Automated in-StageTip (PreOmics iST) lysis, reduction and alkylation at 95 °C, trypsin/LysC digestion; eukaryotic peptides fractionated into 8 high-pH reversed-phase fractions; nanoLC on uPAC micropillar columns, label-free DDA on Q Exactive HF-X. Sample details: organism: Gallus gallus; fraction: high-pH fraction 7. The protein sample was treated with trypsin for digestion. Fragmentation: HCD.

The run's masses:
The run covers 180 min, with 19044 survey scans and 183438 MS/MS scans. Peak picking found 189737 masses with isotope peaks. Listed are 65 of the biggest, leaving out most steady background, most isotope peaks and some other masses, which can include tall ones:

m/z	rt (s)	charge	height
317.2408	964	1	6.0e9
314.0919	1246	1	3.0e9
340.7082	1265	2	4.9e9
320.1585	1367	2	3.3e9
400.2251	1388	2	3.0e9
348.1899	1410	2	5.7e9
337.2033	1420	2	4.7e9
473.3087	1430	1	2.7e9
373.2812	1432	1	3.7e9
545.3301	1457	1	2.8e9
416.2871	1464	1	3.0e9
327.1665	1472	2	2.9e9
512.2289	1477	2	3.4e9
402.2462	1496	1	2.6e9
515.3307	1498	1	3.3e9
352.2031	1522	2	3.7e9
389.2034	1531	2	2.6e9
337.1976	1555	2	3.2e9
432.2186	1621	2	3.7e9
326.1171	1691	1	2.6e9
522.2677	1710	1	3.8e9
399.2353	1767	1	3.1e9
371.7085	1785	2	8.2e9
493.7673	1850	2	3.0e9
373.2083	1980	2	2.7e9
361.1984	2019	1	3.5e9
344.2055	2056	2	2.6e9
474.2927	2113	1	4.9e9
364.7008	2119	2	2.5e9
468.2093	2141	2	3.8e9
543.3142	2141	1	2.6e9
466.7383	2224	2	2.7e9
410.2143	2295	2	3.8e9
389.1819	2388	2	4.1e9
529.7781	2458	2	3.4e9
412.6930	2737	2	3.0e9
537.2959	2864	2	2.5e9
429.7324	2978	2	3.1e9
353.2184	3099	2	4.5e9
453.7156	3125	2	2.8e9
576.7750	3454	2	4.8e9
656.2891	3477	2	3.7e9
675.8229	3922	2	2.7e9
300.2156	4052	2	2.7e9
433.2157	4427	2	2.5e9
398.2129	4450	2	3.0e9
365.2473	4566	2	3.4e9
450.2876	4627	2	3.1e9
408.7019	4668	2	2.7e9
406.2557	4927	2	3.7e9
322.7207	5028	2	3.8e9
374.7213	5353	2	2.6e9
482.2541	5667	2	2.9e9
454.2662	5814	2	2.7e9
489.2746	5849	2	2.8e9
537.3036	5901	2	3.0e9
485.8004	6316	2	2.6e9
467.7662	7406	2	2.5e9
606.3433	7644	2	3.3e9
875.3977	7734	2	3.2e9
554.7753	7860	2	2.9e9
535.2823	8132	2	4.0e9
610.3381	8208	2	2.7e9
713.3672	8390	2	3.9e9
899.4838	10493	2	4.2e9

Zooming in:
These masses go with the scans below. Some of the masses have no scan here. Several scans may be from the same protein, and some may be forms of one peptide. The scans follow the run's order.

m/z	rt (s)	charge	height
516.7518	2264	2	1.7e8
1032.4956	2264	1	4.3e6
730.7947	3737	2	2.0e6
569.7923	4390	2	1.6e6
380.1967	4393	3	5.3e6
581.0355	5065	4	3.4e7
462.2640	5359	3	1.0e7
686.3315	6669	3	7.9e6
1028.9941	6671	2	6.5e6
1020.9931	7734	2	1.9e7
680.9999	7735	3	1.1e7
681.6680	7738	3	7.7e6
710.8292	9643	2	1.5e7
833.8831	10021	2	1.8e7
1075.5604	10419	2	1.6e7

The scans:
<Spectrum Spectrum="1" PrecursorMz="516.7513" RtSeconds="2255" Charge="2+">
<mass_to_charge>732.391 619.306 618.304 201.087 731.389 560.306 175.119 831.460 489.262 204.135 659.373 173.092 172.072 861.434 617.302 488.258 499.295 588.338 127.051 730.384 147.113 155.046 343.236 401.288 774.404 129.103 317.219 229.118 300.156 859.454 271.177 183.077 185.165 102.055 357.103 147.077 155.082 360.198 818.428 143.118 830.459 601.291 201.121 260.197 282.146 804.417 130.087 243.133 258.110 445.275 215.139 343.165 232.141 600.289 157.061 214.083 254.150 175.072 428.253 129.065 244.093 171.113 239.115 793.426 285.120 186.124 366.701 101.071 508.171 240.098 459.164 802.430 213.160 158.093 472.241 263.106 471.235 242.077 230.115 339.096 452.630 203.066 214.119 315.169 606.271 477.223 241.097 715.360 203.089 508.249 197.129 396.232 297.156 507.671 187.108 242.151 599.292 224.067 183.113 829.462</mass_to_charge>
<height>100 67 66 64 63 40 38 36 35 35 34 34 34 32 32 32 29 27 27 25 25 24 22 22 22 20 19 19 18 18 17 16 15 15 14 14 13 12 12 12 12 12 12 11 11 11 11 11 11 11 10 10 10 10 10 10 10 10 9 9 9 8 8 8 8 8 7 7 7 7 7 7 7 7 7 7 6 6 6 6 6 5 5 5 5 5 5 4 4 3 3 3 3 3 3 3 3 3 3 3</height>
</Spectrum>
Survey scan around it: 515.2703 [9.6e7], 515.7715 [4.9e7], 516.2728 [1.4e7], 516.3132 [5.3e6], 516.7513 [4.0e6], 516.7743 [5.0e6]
Explained peaks:
- y1, 147.113
- y2, 204.135
- y3, 317.219
- y4, 445.275
- y5, 560.306
- y6, 659.373
- y7, 774.404
- y8, 861.434
- b2, 172.072
- y1-H2O, 129.103
- y1-NH3, 130.087
- y2-H2O, 186.124
- y2-NH3, 187.108
- y4-NH3, 428.253
- b2-NH3, 155.046
- b3-H2O, 241.097
- b3-NH3, 242.077
- b4-NH3, 357.103
- Q immonium, 101.071
Interpretation: GNSDVDQLGK
Reliability: near certain, 99%
Also possible: none

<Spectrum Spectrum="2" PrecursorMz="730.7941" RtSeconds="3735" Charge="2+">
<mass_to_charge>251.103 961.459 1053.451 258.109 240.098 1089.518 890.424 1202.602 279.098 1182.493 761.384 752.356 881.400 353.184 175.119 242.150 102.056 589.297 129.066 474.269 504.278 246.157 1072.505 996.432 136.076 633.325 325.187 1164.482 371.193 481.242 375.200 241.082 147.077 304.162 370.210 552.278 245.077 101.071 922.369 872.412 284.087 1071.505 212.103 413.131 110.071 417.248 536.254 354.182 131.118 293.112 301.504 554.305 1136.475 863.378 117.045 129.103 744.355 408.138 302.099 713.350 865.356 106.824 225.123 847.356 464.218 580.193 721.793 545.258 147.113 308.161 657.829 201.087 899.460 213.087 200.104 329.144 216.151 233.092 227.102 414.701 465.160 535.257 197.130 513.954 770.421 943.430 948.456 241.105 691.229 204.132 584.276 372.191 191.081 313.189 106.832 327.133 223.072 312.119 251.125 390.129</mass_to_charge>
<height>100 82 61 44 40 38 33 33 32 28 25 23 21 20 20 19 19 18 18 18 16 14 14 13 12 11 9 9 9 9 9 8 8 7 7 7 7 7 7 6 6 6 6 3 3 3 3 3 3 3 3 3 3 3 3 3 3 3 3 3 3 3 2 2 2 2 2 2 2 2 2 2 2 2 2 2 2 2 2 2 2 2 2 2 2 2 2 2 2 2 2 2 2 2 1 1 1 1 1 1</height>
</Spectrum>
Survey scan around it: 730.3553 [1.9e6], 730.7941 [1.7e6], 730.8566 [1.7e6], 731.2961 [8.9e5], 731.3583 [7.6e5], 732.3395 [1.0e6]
Explained peaks:
- y1, 175.119
- y2, 246.157
- y3, 375.200
- y4, 474.269
- y5, 589.297
- y6, 752.356
- y7, 881.400
- y8, 996.432
- y9, 1053.451
- y10, 1182.493
- b2, 279.098
- b3, 408.138
- b4, 465.160
- b5, 580.193
- y10-H2O, 1164.482
- b3-H2O, 390.129
- b6-H2O, 691.229
- a2, 251.103
- precursor-H2O++, 721.793
- EGD-H2O internal, 284.087
- EGD internal, 302.099
- E immonium, 102.056
- Y immonium, 136.076
Interpretation: DYEGDEYDVEAR
Reliability: near certain, 99%
Also possible: none

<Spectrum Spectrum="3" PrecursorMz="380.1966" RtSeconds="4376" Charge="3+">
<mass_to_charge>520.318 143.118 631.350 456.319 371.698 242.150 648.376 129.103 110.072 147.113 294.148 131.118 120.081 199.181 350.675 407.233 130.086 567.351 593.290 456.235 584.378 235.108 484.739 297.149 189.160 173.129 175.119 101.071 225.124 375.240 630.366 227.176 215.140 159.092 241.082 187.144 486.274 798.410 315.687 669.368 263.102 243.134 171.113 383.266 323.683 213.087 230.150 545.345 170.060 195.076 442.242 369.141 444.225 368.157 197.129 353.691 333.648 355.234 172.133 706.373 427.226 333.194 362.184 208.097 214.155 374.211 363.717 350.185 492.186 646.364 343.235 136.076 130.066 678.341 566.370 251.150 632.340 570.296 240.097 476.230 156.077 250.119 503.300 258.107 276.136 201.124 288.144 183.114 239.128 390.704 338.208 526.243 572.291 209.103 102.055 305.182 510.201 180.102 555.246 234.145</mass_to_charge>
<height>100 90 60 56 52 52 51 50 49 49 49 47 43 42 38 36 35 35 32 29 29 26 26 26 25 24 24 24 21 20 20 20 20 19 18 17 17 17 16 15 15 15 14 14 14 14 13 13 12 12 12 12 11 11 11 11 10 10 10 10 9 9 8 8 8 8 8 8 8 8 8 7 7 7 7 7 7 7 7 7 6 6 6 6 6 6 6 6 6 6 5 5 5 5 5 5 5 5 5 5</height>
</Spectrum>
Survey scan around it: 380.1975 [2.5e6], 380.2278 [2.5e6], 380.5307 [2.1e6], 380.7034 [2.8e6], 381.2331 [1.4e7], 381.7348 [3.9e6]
Explained peaks:
- y1, 175.119
- y3, 456.235
- y4, 593.290
- y4++, 297.149
- y5, 706.373
- y5++, 353.691
- y6++, 427.226
- y7++, 484.739
- b2, 171.113
- y4-H2O++, 288.144
- y7-NH3++, 476.230
- a2, 143.118
- H immonium, 110.072
- F immonium, 120.081
Interpretation: GLDFLHSH[Carbamidomethyl]R
Reliability: likely, 70%
Also possible: other - long shot, 30%

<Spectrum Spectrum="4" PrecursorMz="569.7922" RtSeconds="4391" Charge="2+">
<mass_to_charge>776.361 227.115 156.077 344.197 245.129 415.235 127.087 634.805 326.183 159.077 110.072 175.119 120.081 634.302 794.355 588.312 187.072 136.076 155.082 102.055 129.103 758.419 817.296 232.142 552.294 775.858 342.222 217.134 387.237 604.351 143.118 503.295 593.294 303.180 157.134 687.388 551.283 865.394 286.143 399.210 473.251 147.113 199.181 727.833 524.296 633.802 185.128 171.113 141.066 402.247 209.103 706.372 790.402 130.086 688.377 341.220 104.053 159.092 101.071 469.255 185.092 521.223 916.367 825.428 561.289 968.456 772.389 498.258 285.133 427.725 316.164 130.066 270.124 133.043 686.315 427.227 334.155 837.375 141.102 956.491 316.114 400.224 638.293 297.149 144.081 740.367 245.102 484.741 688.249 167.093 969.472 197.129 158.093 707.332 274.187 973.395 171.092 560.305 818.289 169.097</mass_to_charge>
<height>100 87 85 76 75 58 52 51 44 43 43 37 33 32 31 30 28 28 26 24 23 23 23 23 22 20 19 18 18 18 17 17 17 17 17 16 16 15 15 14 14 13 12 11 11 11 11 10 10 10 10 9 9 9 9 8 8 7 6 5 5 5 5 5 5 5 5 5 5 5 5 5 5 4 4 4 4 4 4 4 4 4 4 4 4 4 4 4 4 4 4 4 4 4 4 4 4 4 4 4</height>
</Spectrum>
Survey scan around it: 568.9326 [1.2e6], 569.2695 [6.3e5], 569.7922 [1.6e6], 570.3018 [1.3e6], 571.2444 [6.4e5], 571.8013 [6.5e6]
Explained peaks:
- y1, 175.119
- y3, 399.210
- y4, 593.294
- y4++, 297.149
- y5, 706.372
- y6++, 427.227
- y7, 968.456
- y7++, 484.741
- b2, 171.113
- b3, 286.143
- b6, 740.367
- y1-NH3, 158.093
- y5-H2O, 688.377
- a2, 143.118
- precursor-NH3++, 561.289
- H immonium, 110.072
- F immonium, 120.081
- y6++ isotope, 427.725
Interpretation: GLDFLH[Carbamidomethyl]SHR
Reliability: toss-up, 40%
Also possible: other - toss-up, 60%

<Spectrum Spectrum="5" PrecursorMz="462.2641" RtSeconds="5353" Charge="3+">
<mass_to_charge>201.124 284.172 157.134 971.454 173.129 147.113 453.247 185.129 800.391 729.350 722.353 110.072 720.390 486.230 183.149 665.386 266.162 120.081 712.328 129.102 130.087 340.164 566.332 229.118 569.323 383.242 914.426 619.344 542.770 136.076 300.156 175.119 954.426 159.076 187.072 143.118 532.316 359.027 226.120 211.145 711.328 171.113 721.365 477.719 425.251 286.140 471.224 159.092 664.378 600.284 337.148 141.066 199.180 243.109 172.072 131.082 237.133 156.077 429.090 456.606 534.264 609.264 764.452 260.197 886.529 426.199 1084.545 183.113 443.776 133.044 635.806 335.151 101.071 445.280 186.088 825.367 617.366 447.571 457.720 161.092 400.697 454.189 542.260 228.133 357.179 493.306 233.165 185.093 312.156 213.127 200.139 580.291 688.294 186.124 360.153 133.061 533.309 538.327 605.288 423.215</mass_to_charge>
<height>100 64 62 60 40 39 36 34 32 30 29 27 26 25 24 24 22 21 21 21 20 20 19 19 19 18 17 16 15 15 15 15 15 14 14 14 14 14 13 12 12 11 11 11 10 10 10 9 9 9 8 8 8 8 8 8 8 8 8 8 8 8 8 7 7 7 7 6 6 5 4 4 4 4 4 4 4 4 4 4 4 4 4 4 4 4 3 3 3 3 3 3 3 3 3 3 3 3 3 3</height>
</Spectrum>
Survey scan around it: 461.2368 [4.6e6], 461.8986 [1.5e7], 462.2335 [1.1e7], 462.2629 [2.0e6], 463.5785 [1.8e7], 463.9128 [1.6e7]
Explained peaks:
- y1, 147.113
- y2, 260.197
- y4, 445.280
- y5, 532.316
- y6, 619.344
- y7, 720.390
- b2, 226.120
- b3, 340.164
- b4, 453.247
- b5, 566.332
- y1-H2O, 129.102
- y1-NH3, 130.087
- a4, 425.251
- Q immonium, 101.071
Interpretation: PQNILVTSSGQIK
Reliability: near certain, 99%
Also possible: none

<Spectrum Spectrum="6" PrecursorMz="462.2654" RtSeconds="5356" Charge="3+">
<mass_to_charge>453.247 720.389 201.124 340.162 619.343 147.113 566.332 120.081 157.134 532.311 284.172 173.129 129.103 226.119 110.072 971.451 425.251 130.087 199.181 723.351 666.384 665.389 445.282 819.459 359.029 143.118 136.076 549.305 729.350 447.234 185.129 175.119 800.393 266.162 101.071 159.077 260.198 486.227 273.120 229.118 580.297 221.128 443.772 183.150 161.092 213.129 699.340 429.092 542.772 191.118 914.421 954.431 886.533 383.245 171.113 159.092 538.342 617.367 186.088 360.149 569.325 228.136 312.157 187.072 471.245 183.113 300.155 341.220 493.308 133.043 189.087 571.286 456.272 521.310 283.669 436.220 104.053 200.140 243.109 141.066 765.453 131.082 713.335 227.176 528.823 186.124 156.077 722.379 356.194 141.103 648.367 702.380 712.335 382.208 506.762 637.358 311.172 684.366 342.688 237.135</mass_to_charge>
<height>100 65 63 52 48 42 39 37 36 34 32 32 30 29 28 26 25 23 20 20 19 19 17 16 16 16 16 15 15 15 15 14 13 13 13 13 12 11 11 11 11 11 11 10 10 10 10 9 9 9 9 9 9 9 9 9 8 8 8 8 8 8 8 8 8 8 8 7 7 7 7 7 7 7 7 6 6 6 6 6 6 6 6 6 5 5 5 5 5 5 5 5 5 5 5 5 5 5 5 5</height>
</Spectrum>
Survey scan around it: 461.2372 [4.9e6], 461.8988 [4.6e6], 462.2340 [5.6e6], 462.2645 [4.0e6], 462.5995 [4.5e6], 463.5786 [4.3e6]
The same precursor as scan 5 and at about the same time. Shared peaks include that scan's b4, b5, y1, y2, y4, y5, y6 and y7.
Explained peaks:
- y1, 147.113
- y2, 260.198
- y4, 445.282
- y5, 532.311
- y6, 619.343
- y7, 720.389
- y8, 819.459
- b2, 226.119
- b3, 340.162
- b4, 453.247
- b5, 566.332
- y1-H2O, 129.103
- y1-NH3, 130.087
- y7-H2O, 702.380
- b4-NH3, 436.220
- b5-NH3, 549.305
- b6-NH3, 648.367
- a4, 425.251
- SGQ internal, 273.120
- NIL internal, 341.220
- QNI internal, 356.194
- SSGQ internal, 360.149
- Q immonium, 101.071
Interpretation: PQNILVTSSGQIK
Reliability: near certain, 99%
Also possible: none

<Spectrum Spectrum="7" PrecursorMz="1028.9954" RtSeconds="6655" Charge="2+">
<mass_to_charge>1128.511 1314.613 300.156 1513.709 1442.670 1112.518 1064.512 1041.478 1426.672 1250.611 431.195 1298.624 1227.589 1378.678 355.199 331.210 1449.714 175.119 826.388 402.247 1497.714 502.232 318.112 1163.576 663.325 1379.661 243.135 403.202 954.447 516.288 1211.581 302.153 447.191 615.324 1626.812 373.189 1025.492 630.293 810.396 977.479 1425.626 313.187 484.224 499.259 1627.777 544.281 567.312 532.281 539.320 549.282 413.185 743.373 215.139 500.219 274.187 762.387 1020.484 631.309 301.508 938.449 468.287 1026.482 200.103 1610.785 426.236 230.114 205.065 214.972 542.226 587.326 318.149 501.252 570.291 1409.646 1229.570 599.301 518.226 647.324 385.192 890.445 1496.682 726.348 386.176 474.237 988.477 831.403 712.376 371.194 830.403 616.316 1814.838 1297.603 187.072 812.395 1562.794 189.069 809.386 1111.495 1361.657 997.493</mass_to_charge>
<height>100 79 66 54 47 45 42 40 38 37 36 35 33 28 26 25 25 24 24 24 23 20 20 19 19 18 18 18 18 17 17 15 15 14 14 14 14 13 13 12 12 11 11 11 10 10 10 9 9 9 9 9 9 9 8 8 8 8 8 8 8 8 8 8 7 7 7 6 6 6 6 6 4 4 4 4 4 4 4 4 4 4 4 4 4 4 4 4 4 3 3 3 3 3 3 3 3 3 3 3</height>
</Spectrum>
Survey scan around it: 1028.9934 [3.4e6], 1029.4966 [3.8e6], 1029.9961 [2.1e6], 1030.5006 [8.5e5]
Explained peaks:
- y1, 175.119
- y2, 274.187
- y3, 331.210
- y4, 402.247
- y5, 549.282
- y6, 663.325
- y7, 826.388
- y8, 954.447
- y9, 1041.478
- y10, 1128.511
- y11, 1227.589
- y12, 1314.613
- y13, 1442.670
- y14, 1513.709
- y17, 1814.838
- b2, 243.135
- b3, 300.156
- b4, 431.195
- b5, 544.281
- b7, 743.373
- b8, 830.403
- y7-CH4SO, 762.387
- y8-CH4SO, 890.445
- y9-CH4SO, 977.479
- y10-CH4SO, 1064.512
- y11-CH4SO, 1163.576
- y12-CH4SO, 1250.611
- y13-CH4SO, 1378.678
- y14-CH4SO, 1449.714
- y14-NH3, 1496.682
- y15-CH4SO, 1562.794
- b4-H2O, 413.185
- b7-NH3, 726.348
- b8-H2O, 812.395
- a2, 215.139
- a4, 403.202
- a5, 516.288
- precursor-NH3++, 1020.484
- EG internal, 187.072
- GM internal, 189.069
- AQ internal, 200.103
- GML internal, 302.153
- LAQ internal, 313.187
- EGM internal, 318.112
- GMLA internal, 373.189
- b8 isotope, 831.403
Interpretation: LEGMLAQSVSSQYNM[Oxidation]AGVR
Reliability: near certain, 99%
Also possible: none

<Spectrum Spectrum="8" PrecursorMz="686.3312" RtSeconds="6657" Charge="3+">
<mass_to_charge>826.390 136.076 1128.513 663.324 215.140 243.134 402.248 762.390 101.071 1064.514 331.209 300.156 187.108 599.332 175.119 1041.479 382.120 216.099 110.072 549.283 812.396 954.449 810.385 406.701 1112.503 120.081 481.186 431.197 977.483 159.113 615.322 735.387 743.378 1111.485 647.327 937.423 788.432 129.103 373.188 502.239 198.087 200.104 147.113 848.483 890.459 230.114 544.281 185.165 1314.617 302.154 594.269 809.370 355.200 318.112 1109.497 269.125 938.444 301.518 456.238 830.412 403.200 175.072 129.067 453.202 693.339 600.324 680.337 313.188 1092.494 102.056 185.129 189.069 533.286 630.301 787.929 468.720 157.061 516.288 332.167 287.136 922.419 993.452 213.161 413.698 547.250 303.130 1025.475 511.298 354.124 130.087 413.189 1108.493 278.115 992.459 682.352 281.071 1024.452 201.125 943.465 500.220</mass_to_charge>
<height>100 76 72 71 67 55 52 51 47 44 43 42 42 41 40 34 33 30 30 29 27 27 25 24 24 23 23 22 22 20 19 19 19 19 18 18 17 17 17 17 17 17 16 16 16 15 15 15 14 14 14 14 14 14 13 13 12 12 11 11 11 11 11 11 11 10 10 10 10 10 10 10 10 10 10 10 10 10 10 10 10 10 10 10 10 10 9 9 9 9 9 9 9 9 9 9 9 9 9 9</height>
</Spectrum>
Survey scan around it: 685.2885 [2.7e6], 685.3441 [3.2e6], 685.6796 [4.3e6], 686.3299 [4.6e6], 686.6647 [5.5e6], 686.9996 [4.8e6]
The same neutral mass as scan 7, in a different charge state and at about the same time. Shared peaks include that scan's y4, y5, y6, y7, y8, y9, y10 and y12.
Explained peaks:
- y1, 175.119
- y3, 331.209
- y4, 402.248
- y5, 549.283
- y6, 663.324
- y6++, 332.167
- y7, 826.390
- y7++, 413.698
- y8, 954.449
- y9, 1041.479
- y10, 1128.513
- y12, 1314.617
- b2, 243.134
- b3, 300.156
- b4, 431.197
- b5, 544.281
- b6, 615.322
- b7, 743.378
- b8, 830.412
- y6-CH4SO, 599.332
- y7-CH4SO, 762.390
- y7-NH3, 809.370
- y8-NH3, 937.423
- y9-CH4SO, 977.483
- y9-NH3, 1024.452
- y10-CH4SO, 1064.514
- y10-NH3, 1111.485
- b4-H2O, 413.189
- b8-H2O, 812.396
- a2, 215.140
- a4, 403.200
- a5, 516.288
- AG internal, 129.067
- SS-H2O internal, 157.061
- SV-CO internal, 159.113
- SS internal, 175.072
- LA internal, 185.129
- SV internal, 187.108
- GM internal, 189.069
- QS-H2O internal, 198.087
- AQ internal, 200.104
- QS internal, 216.099
- AQS-H2O internal, 269.125
- YN internal, 278.115
- AQS internal, 287.136
- GML internal, 302.154
- SSQ internal, 303.130
- LAQ internal, 313.188
- EGM internal, 318.112
- GMLA internal, 373.188
- Q immonium, 101.071
- E immonium, 102.056
- Y immonium, 136.076
Interpretation: LEGMLAQSVSSQYNM[Oxidation]AGVR
Reliability: near certain, 99%
Also possible: none

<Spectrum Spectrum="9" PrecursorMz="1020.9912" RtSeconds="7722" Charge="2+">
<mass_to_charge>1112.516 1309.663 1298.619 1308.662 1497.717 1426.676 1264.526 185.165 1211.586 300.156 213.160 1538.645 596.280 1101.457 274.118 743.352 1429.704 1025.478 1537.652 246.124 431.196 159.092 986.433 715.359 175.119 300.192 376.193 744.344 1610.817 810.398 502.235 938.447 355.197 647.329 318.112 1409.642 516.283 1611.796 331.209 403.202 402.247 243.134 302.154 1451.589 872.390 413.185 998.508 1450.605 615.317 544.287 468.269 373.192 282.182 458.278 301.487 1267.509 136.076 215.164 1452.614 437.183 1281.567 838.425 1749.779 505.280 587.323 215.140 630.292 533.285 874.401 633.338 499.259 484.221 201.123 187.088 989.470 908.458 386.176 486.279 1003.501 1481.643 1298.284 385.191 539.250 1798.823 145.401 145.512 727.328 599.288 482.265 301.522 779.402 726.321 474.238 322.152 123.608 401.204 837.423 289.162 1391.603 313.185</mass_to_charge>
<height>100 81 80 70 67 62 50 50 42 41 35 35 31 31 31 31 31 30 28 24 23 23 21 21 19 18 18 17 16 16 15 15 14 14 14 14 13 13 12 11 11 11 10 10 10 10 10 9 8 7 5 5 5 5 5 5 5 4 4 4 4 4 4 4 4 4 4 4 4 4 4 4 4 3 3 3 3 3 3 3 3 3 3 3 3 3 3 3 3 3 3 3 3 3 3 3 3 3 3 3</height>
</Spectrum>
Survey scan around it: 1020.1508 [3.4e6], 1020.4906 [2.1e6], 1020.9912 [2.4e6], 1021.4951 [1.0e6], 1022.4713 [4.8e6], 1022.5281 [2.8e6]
Compared with scan 8, this peptide measures about 16.00 Da lighter. Shared peaks include scan 8's b2, b3, b4, b5, b6, y1, y3 and y4. Moved by the same mass: scan 8's y5 to 533.285, y6 to 647.329, y7 to 810.398, y8 to 938.447, y9 to 1025.478.
Explained peaks:
- y1, 175.119
- y3, 331.209
- y4, 402.247
- y5, 533.285
- y6, 647.329
- y7, 810.398
- y8, 938.447
- y9, 1025.478
- y10, 1112.516
- y11, 1211.586
- y12, 1298.619
- y13, 1426.676
- y14, 1497.717
- b2, 243.134
- b3, 300.156
- b4, 431.196
- b5, 544.287
- b6, 615.317
- y13-NH3, 1409.642
- b4-H2O, 413.185
- b10-H2O, 998.508
- b17-H2O, 1749.779
- a2, 215.140
- a4, 403.202
- a5, 516.283
- a6, 587.323
- GML internal, 302.154
- LAQ internal, 313.185
- EGM internal, 318.112
- GMLA internal, 373.192
- Y immonium, 136.076
Interpretation: LEGMLAQSVSSQYNMAGVR
Reliability: near certain, 99%
Also possible: none

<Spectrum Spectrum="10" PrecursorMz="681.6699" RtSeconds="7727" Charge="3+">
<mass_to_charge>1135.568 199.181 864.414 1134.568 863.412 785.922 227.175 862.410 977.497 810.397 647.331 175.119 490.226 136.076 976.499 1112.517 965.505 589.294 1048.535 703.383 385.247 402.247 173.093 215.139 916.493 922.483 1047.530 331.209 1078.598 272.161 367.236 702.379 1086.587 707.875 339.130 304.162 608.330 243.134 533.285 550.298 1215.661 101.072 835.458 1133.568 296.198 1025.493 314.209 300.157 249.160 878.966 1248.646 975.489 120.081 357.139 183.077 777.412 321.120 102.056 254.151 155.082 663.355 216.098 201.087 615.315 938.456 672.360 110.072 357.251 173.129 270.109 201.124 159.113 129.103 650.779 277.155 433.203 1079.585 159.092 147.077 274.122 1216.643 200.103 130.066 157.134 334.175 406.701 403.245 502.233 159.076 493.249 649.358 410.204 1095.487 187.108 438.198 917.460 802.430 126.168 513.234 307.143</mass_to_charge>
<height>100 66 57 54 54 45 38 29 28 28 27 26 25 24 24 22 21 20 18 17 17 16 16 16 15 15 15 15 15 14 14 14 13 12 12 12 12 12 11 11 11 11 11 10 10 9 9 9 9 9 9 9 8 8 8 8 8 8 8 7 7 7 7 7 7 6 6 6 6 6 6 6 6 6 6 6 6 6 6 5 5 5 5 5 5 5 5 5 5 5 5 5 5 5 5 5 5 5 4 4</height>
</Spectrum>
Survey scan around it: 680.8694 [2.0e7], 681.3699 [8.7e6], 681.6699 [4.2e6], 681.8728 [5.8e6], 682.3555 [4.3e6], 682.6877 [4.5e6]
Explained peaks:
- y1, 175.119
- y3, 331.209
- y4, 402.247
- y5, 533.285
- y6, 647.331
- y7, 810.397
- y8, 938.456
- y9, 1025.493
- y10, 1112.517
- b2, 243.134
- b3, 300.157
- b6, 615.315
- y10-NH3, 1095.487
- y16-H2O++, 862.410
- a2, 215.139
- a3, 272.161
- Q immonium, 101.072
- E immonium, 102.056
- Y immonium, 136.076
Interpretation: LEGMLAQSVSSQYNMAGVR via the M+2 peak
Reliability: near certain, 99%
Also possible: none

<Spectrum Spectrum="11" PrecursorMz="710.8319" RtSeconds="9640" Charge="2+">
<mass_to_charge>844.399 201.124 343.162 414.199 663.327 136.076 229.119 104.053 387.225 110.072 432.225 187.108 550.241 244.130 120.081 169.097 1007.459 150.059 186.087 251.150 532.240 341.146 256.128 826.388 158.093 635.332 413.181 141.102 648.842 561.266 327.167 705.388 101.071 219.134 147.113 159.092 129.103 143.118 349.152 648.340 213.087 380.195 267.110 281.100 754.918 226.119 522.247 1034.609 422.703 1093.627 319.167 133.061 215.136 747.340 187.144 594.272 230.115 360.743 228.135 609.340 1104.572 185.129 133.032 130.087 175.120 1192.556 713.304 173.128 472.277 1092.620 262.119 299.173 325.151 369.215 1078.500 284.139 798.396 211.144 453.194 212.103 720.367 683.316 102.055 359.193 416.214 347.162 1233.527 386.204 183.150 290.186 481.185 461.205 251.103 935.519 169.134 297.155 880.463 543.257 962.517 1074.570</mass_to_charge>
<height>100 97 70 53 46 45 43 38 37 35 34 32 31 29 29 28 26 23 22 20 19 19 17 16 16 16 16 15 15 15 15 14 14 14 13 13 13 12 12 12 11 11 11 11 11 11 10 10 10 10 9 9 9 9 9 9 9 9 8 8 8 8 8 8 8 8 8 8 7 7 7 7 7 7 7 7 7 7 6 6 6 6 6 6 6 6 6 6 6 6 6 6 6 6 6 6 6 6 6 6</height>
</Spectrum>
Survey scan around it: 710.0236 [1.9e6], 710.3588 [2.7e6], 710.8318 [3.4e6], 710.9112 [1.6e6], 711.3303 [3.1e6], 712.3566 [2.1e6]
Explained peaks:
- y3, 432.225
- y4, 561.266
- y5, 747.340
- y6, 844.399
- y6++, 422.703
- y7, 1007.459
- y8, 1078.500
- b2, 229.119
- b3, 343.162
- b4, 414.199
- y4-H2O, 543.257
- y6-H2O, 826.388
- b3-H2O, 325.151
- a2, 201.124
- a4, 386.204
- LNA internal, 299.173
- NAY internal, 349.152
- EHL internal, 380.195
- PWE internal, 413.181
- PWEH internal, 550.241
- PWEHL internal, 663.327
- E immonium, 102.055
- H immonium, 110.072
- Y immonium, 136.076
- W immonium, 159.092
Interpretation: DLNAYPWEHLY
Reliability: near certain, 99%
Also possible: none

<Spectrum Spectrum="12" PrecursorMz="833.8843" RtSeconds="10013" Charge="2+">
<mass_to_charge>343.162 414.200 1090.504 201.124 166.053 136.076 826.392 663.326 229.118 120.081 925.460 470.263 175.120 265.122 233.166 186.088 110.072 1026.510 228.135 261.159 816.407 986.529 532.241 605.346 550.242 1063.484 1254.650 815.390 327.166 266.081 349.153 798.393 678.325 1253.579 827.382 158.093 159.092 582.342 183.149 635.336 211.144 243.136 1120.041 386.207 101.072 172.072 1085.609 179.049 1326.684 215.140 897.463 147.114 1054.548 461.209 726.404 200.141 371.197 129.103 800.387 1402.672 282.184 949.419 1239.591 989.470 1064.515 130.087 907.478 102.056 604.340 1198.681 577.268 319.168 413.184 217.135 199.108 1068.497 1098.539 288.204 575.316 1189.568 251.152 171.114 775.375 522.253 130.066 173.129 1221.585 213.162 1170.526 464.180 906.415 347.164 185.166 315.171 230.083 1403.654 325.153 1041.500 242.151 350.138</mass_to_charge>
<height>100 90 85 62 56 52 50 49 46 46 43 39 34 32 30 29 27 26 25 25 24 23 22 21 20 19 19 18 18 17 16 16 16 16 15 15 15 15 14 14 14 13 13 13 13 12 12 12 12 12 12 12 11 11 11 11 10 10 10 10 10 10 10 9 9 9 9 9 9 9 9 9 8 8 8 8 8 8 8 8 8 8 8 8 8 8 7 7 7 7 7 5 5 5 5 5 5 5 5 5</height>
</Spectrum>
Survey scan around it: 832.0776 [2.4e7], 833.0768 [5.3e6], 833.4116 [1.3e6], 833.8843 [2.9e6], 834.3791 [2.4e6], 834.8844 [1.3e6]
Against scan 11, the neutral mass is about 246.10 Da heavier. The peaks in common include scan 11's b2, b3 and b4. Shifted by that mass: that scan's y3 to 678.325 (y5 here), y6 to 1090.504 (y8 here), y7 to 1253.579 (y9 here).
Explained peaks:
- y1, 166.053
- y2, 265.122
- y5, 678.325
- y8, 1090.504
- y9, 1253.579
- b2, 229.118
- b3, 343.162
- b4, 414.200
- b5, 577.268
- b10, 1239.591
- y8-CH4SO, 1026.510
- y9-CH4SO, 1189.568
- b3-H2O, 325.153
- a2, 201.124
- a3, 315.171
- a4, 386.207
- NAY internal, 349.153
- PWE internal, 413.184
- PWEH internal, 550.242
- PWEHL internal, 663.326
- PWEHLY internal, 826.392
- E immonium, 102.056
- H immonium, 110.072
- Y immonium, 136.076
- W immonium, 159.092
Interpretation: DLNAYPWEHLYVM[Oxidation]
Reliability: near certain, 99%
Also possible: none

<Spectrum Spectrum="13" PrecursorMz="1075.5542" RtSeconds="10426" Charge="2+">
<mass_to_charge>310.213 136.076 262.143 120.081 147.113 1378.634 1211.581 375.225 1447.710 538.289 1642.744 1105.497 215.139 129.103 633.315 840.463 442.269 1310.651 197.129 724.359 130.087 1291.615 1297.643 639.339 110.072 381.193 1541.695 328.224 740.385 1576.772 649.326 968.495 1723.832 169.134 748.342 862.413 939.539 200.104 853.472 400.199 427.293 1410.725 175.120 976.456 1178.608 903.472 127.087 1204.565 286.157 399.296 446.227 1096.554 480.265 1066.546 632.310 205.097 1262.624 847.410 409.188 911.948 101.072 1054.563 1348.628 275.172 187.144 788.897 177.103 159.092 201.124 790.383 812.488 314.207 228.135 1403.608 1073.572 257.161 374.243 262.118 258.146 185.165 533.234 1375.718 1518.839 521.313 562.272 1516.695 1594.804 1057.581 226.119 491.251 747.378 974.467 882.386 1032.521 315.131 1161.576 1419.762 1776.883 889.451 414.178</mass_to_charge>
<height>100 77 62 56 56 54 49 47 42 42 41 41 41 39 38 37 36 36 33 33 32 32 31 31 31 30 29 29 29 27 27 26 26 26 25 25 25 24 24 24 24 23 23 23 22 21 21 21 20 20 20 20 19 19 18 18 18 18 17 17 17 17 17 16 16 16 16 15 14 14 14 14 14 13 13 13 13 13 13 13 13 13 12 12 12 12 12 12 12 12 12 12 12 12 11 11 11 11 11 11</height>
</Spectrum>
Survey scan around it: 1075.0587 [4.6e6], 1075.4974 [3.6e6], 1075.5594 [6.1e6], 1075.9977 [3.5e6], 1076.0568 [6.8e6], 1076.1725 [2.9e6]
Explained peaks:
- y1, 147.113
- y2, 262.143
- y3, 375.225
- y4, 538.289
- y5, 639.339
- y6, 740.385
- y7, 853.472
- y8, 968.495
- y9, 1096.554
- y10, 1211.581
- y11, 1310.651
- y12, 1447.710
- y12++, 724.359
- y14, 1723.832
- y14++, 862.413
- y15++, 911.948
- b2, 215.139
- b3, 328.224
- b4, 427.293
- b7, 840.463
- b8, 939.539
- b9, 1054.563
- b11, 1297.643
- b11++, 649.326
- b12, 1410.725
- y1-H2O, 129.103
- y1-NH3, 130.087
- b2-H2O, 197.129
- b3-H2O, 310.213
- b14-H2O, 1594.804
- a2, 187.144
- a4, 399.296
- precursor-H2O++, 1066.546
- TLV internal, 314.207
- FEH internal, 414.178
- Q immonium, 101.072
- H immonium, 110.072
- F immonium, 120.081
- Y immonium, 136.076
Interpretation: LTLVFEHVDQDLTTYLDK
Reliability: near certain, 99%
Also possible: none

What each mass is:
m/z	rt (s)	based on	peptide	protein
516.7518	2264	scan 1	GNSDVDQLGK	cdk6
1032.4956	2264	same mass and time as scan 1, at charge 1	GNSDVDQLGK	cdk6
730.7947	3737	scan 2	DYEGDEYDVEAR	CLNS1A
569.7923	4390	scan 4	GLDFLH[Carbamidomethyl]SHR (only a guess)	cdk6, if the peptide is right
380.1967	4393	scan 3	GLDFLHSH[Carbamidomethyl]R (uncertain)	cdk6, if the peptide is right
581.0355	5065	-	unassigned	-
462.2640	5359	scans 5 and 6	PQNILVTSSGQIK	cdk6
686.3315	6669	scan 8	LEGMLAQSVSSQYNM[Oxidation]AGVR	CLNS1A
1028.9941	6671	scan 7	LEGMLAQSVSSQYNM[Oxidation]AGVR	CLNS1A
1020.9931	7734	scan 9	LEGMLAQSVSSQYNMAGVR	CLNS1A
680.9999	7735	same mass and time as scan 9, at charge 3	LEGMLAQSVSSQYNMAGVR	CLNS1A
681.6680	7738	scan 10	LEGMLAQSVSSQYNMAGVR via the M+2 peak	CLNS1A
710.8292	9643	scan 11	DLNAYPWEHLY	CLNS1A
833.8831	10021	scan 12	DLNAYPWEHLYVM[Oxidation]	CLNS1A
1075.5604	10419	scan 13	LTLVFEHVDQDLTTYLDK	cdk6

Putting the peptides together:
- Scans 1, 5, 6 and 13: 3 peptides of cyclin-dependent kinase (cdk6, Q90771). These scans cover residues 94-111, 148-160 and 221-230 of its 326 residues. Scans 3 and 4 may belong here too.
- Scans 2, 7, 8, 9, 10, 11 and 12: 4 peptides of Methylosome subunit pICln (CLNS1A, A0A8V0X4F1). These scans cover residues 55-67, 135-146 and 177-195 of its 226 residues.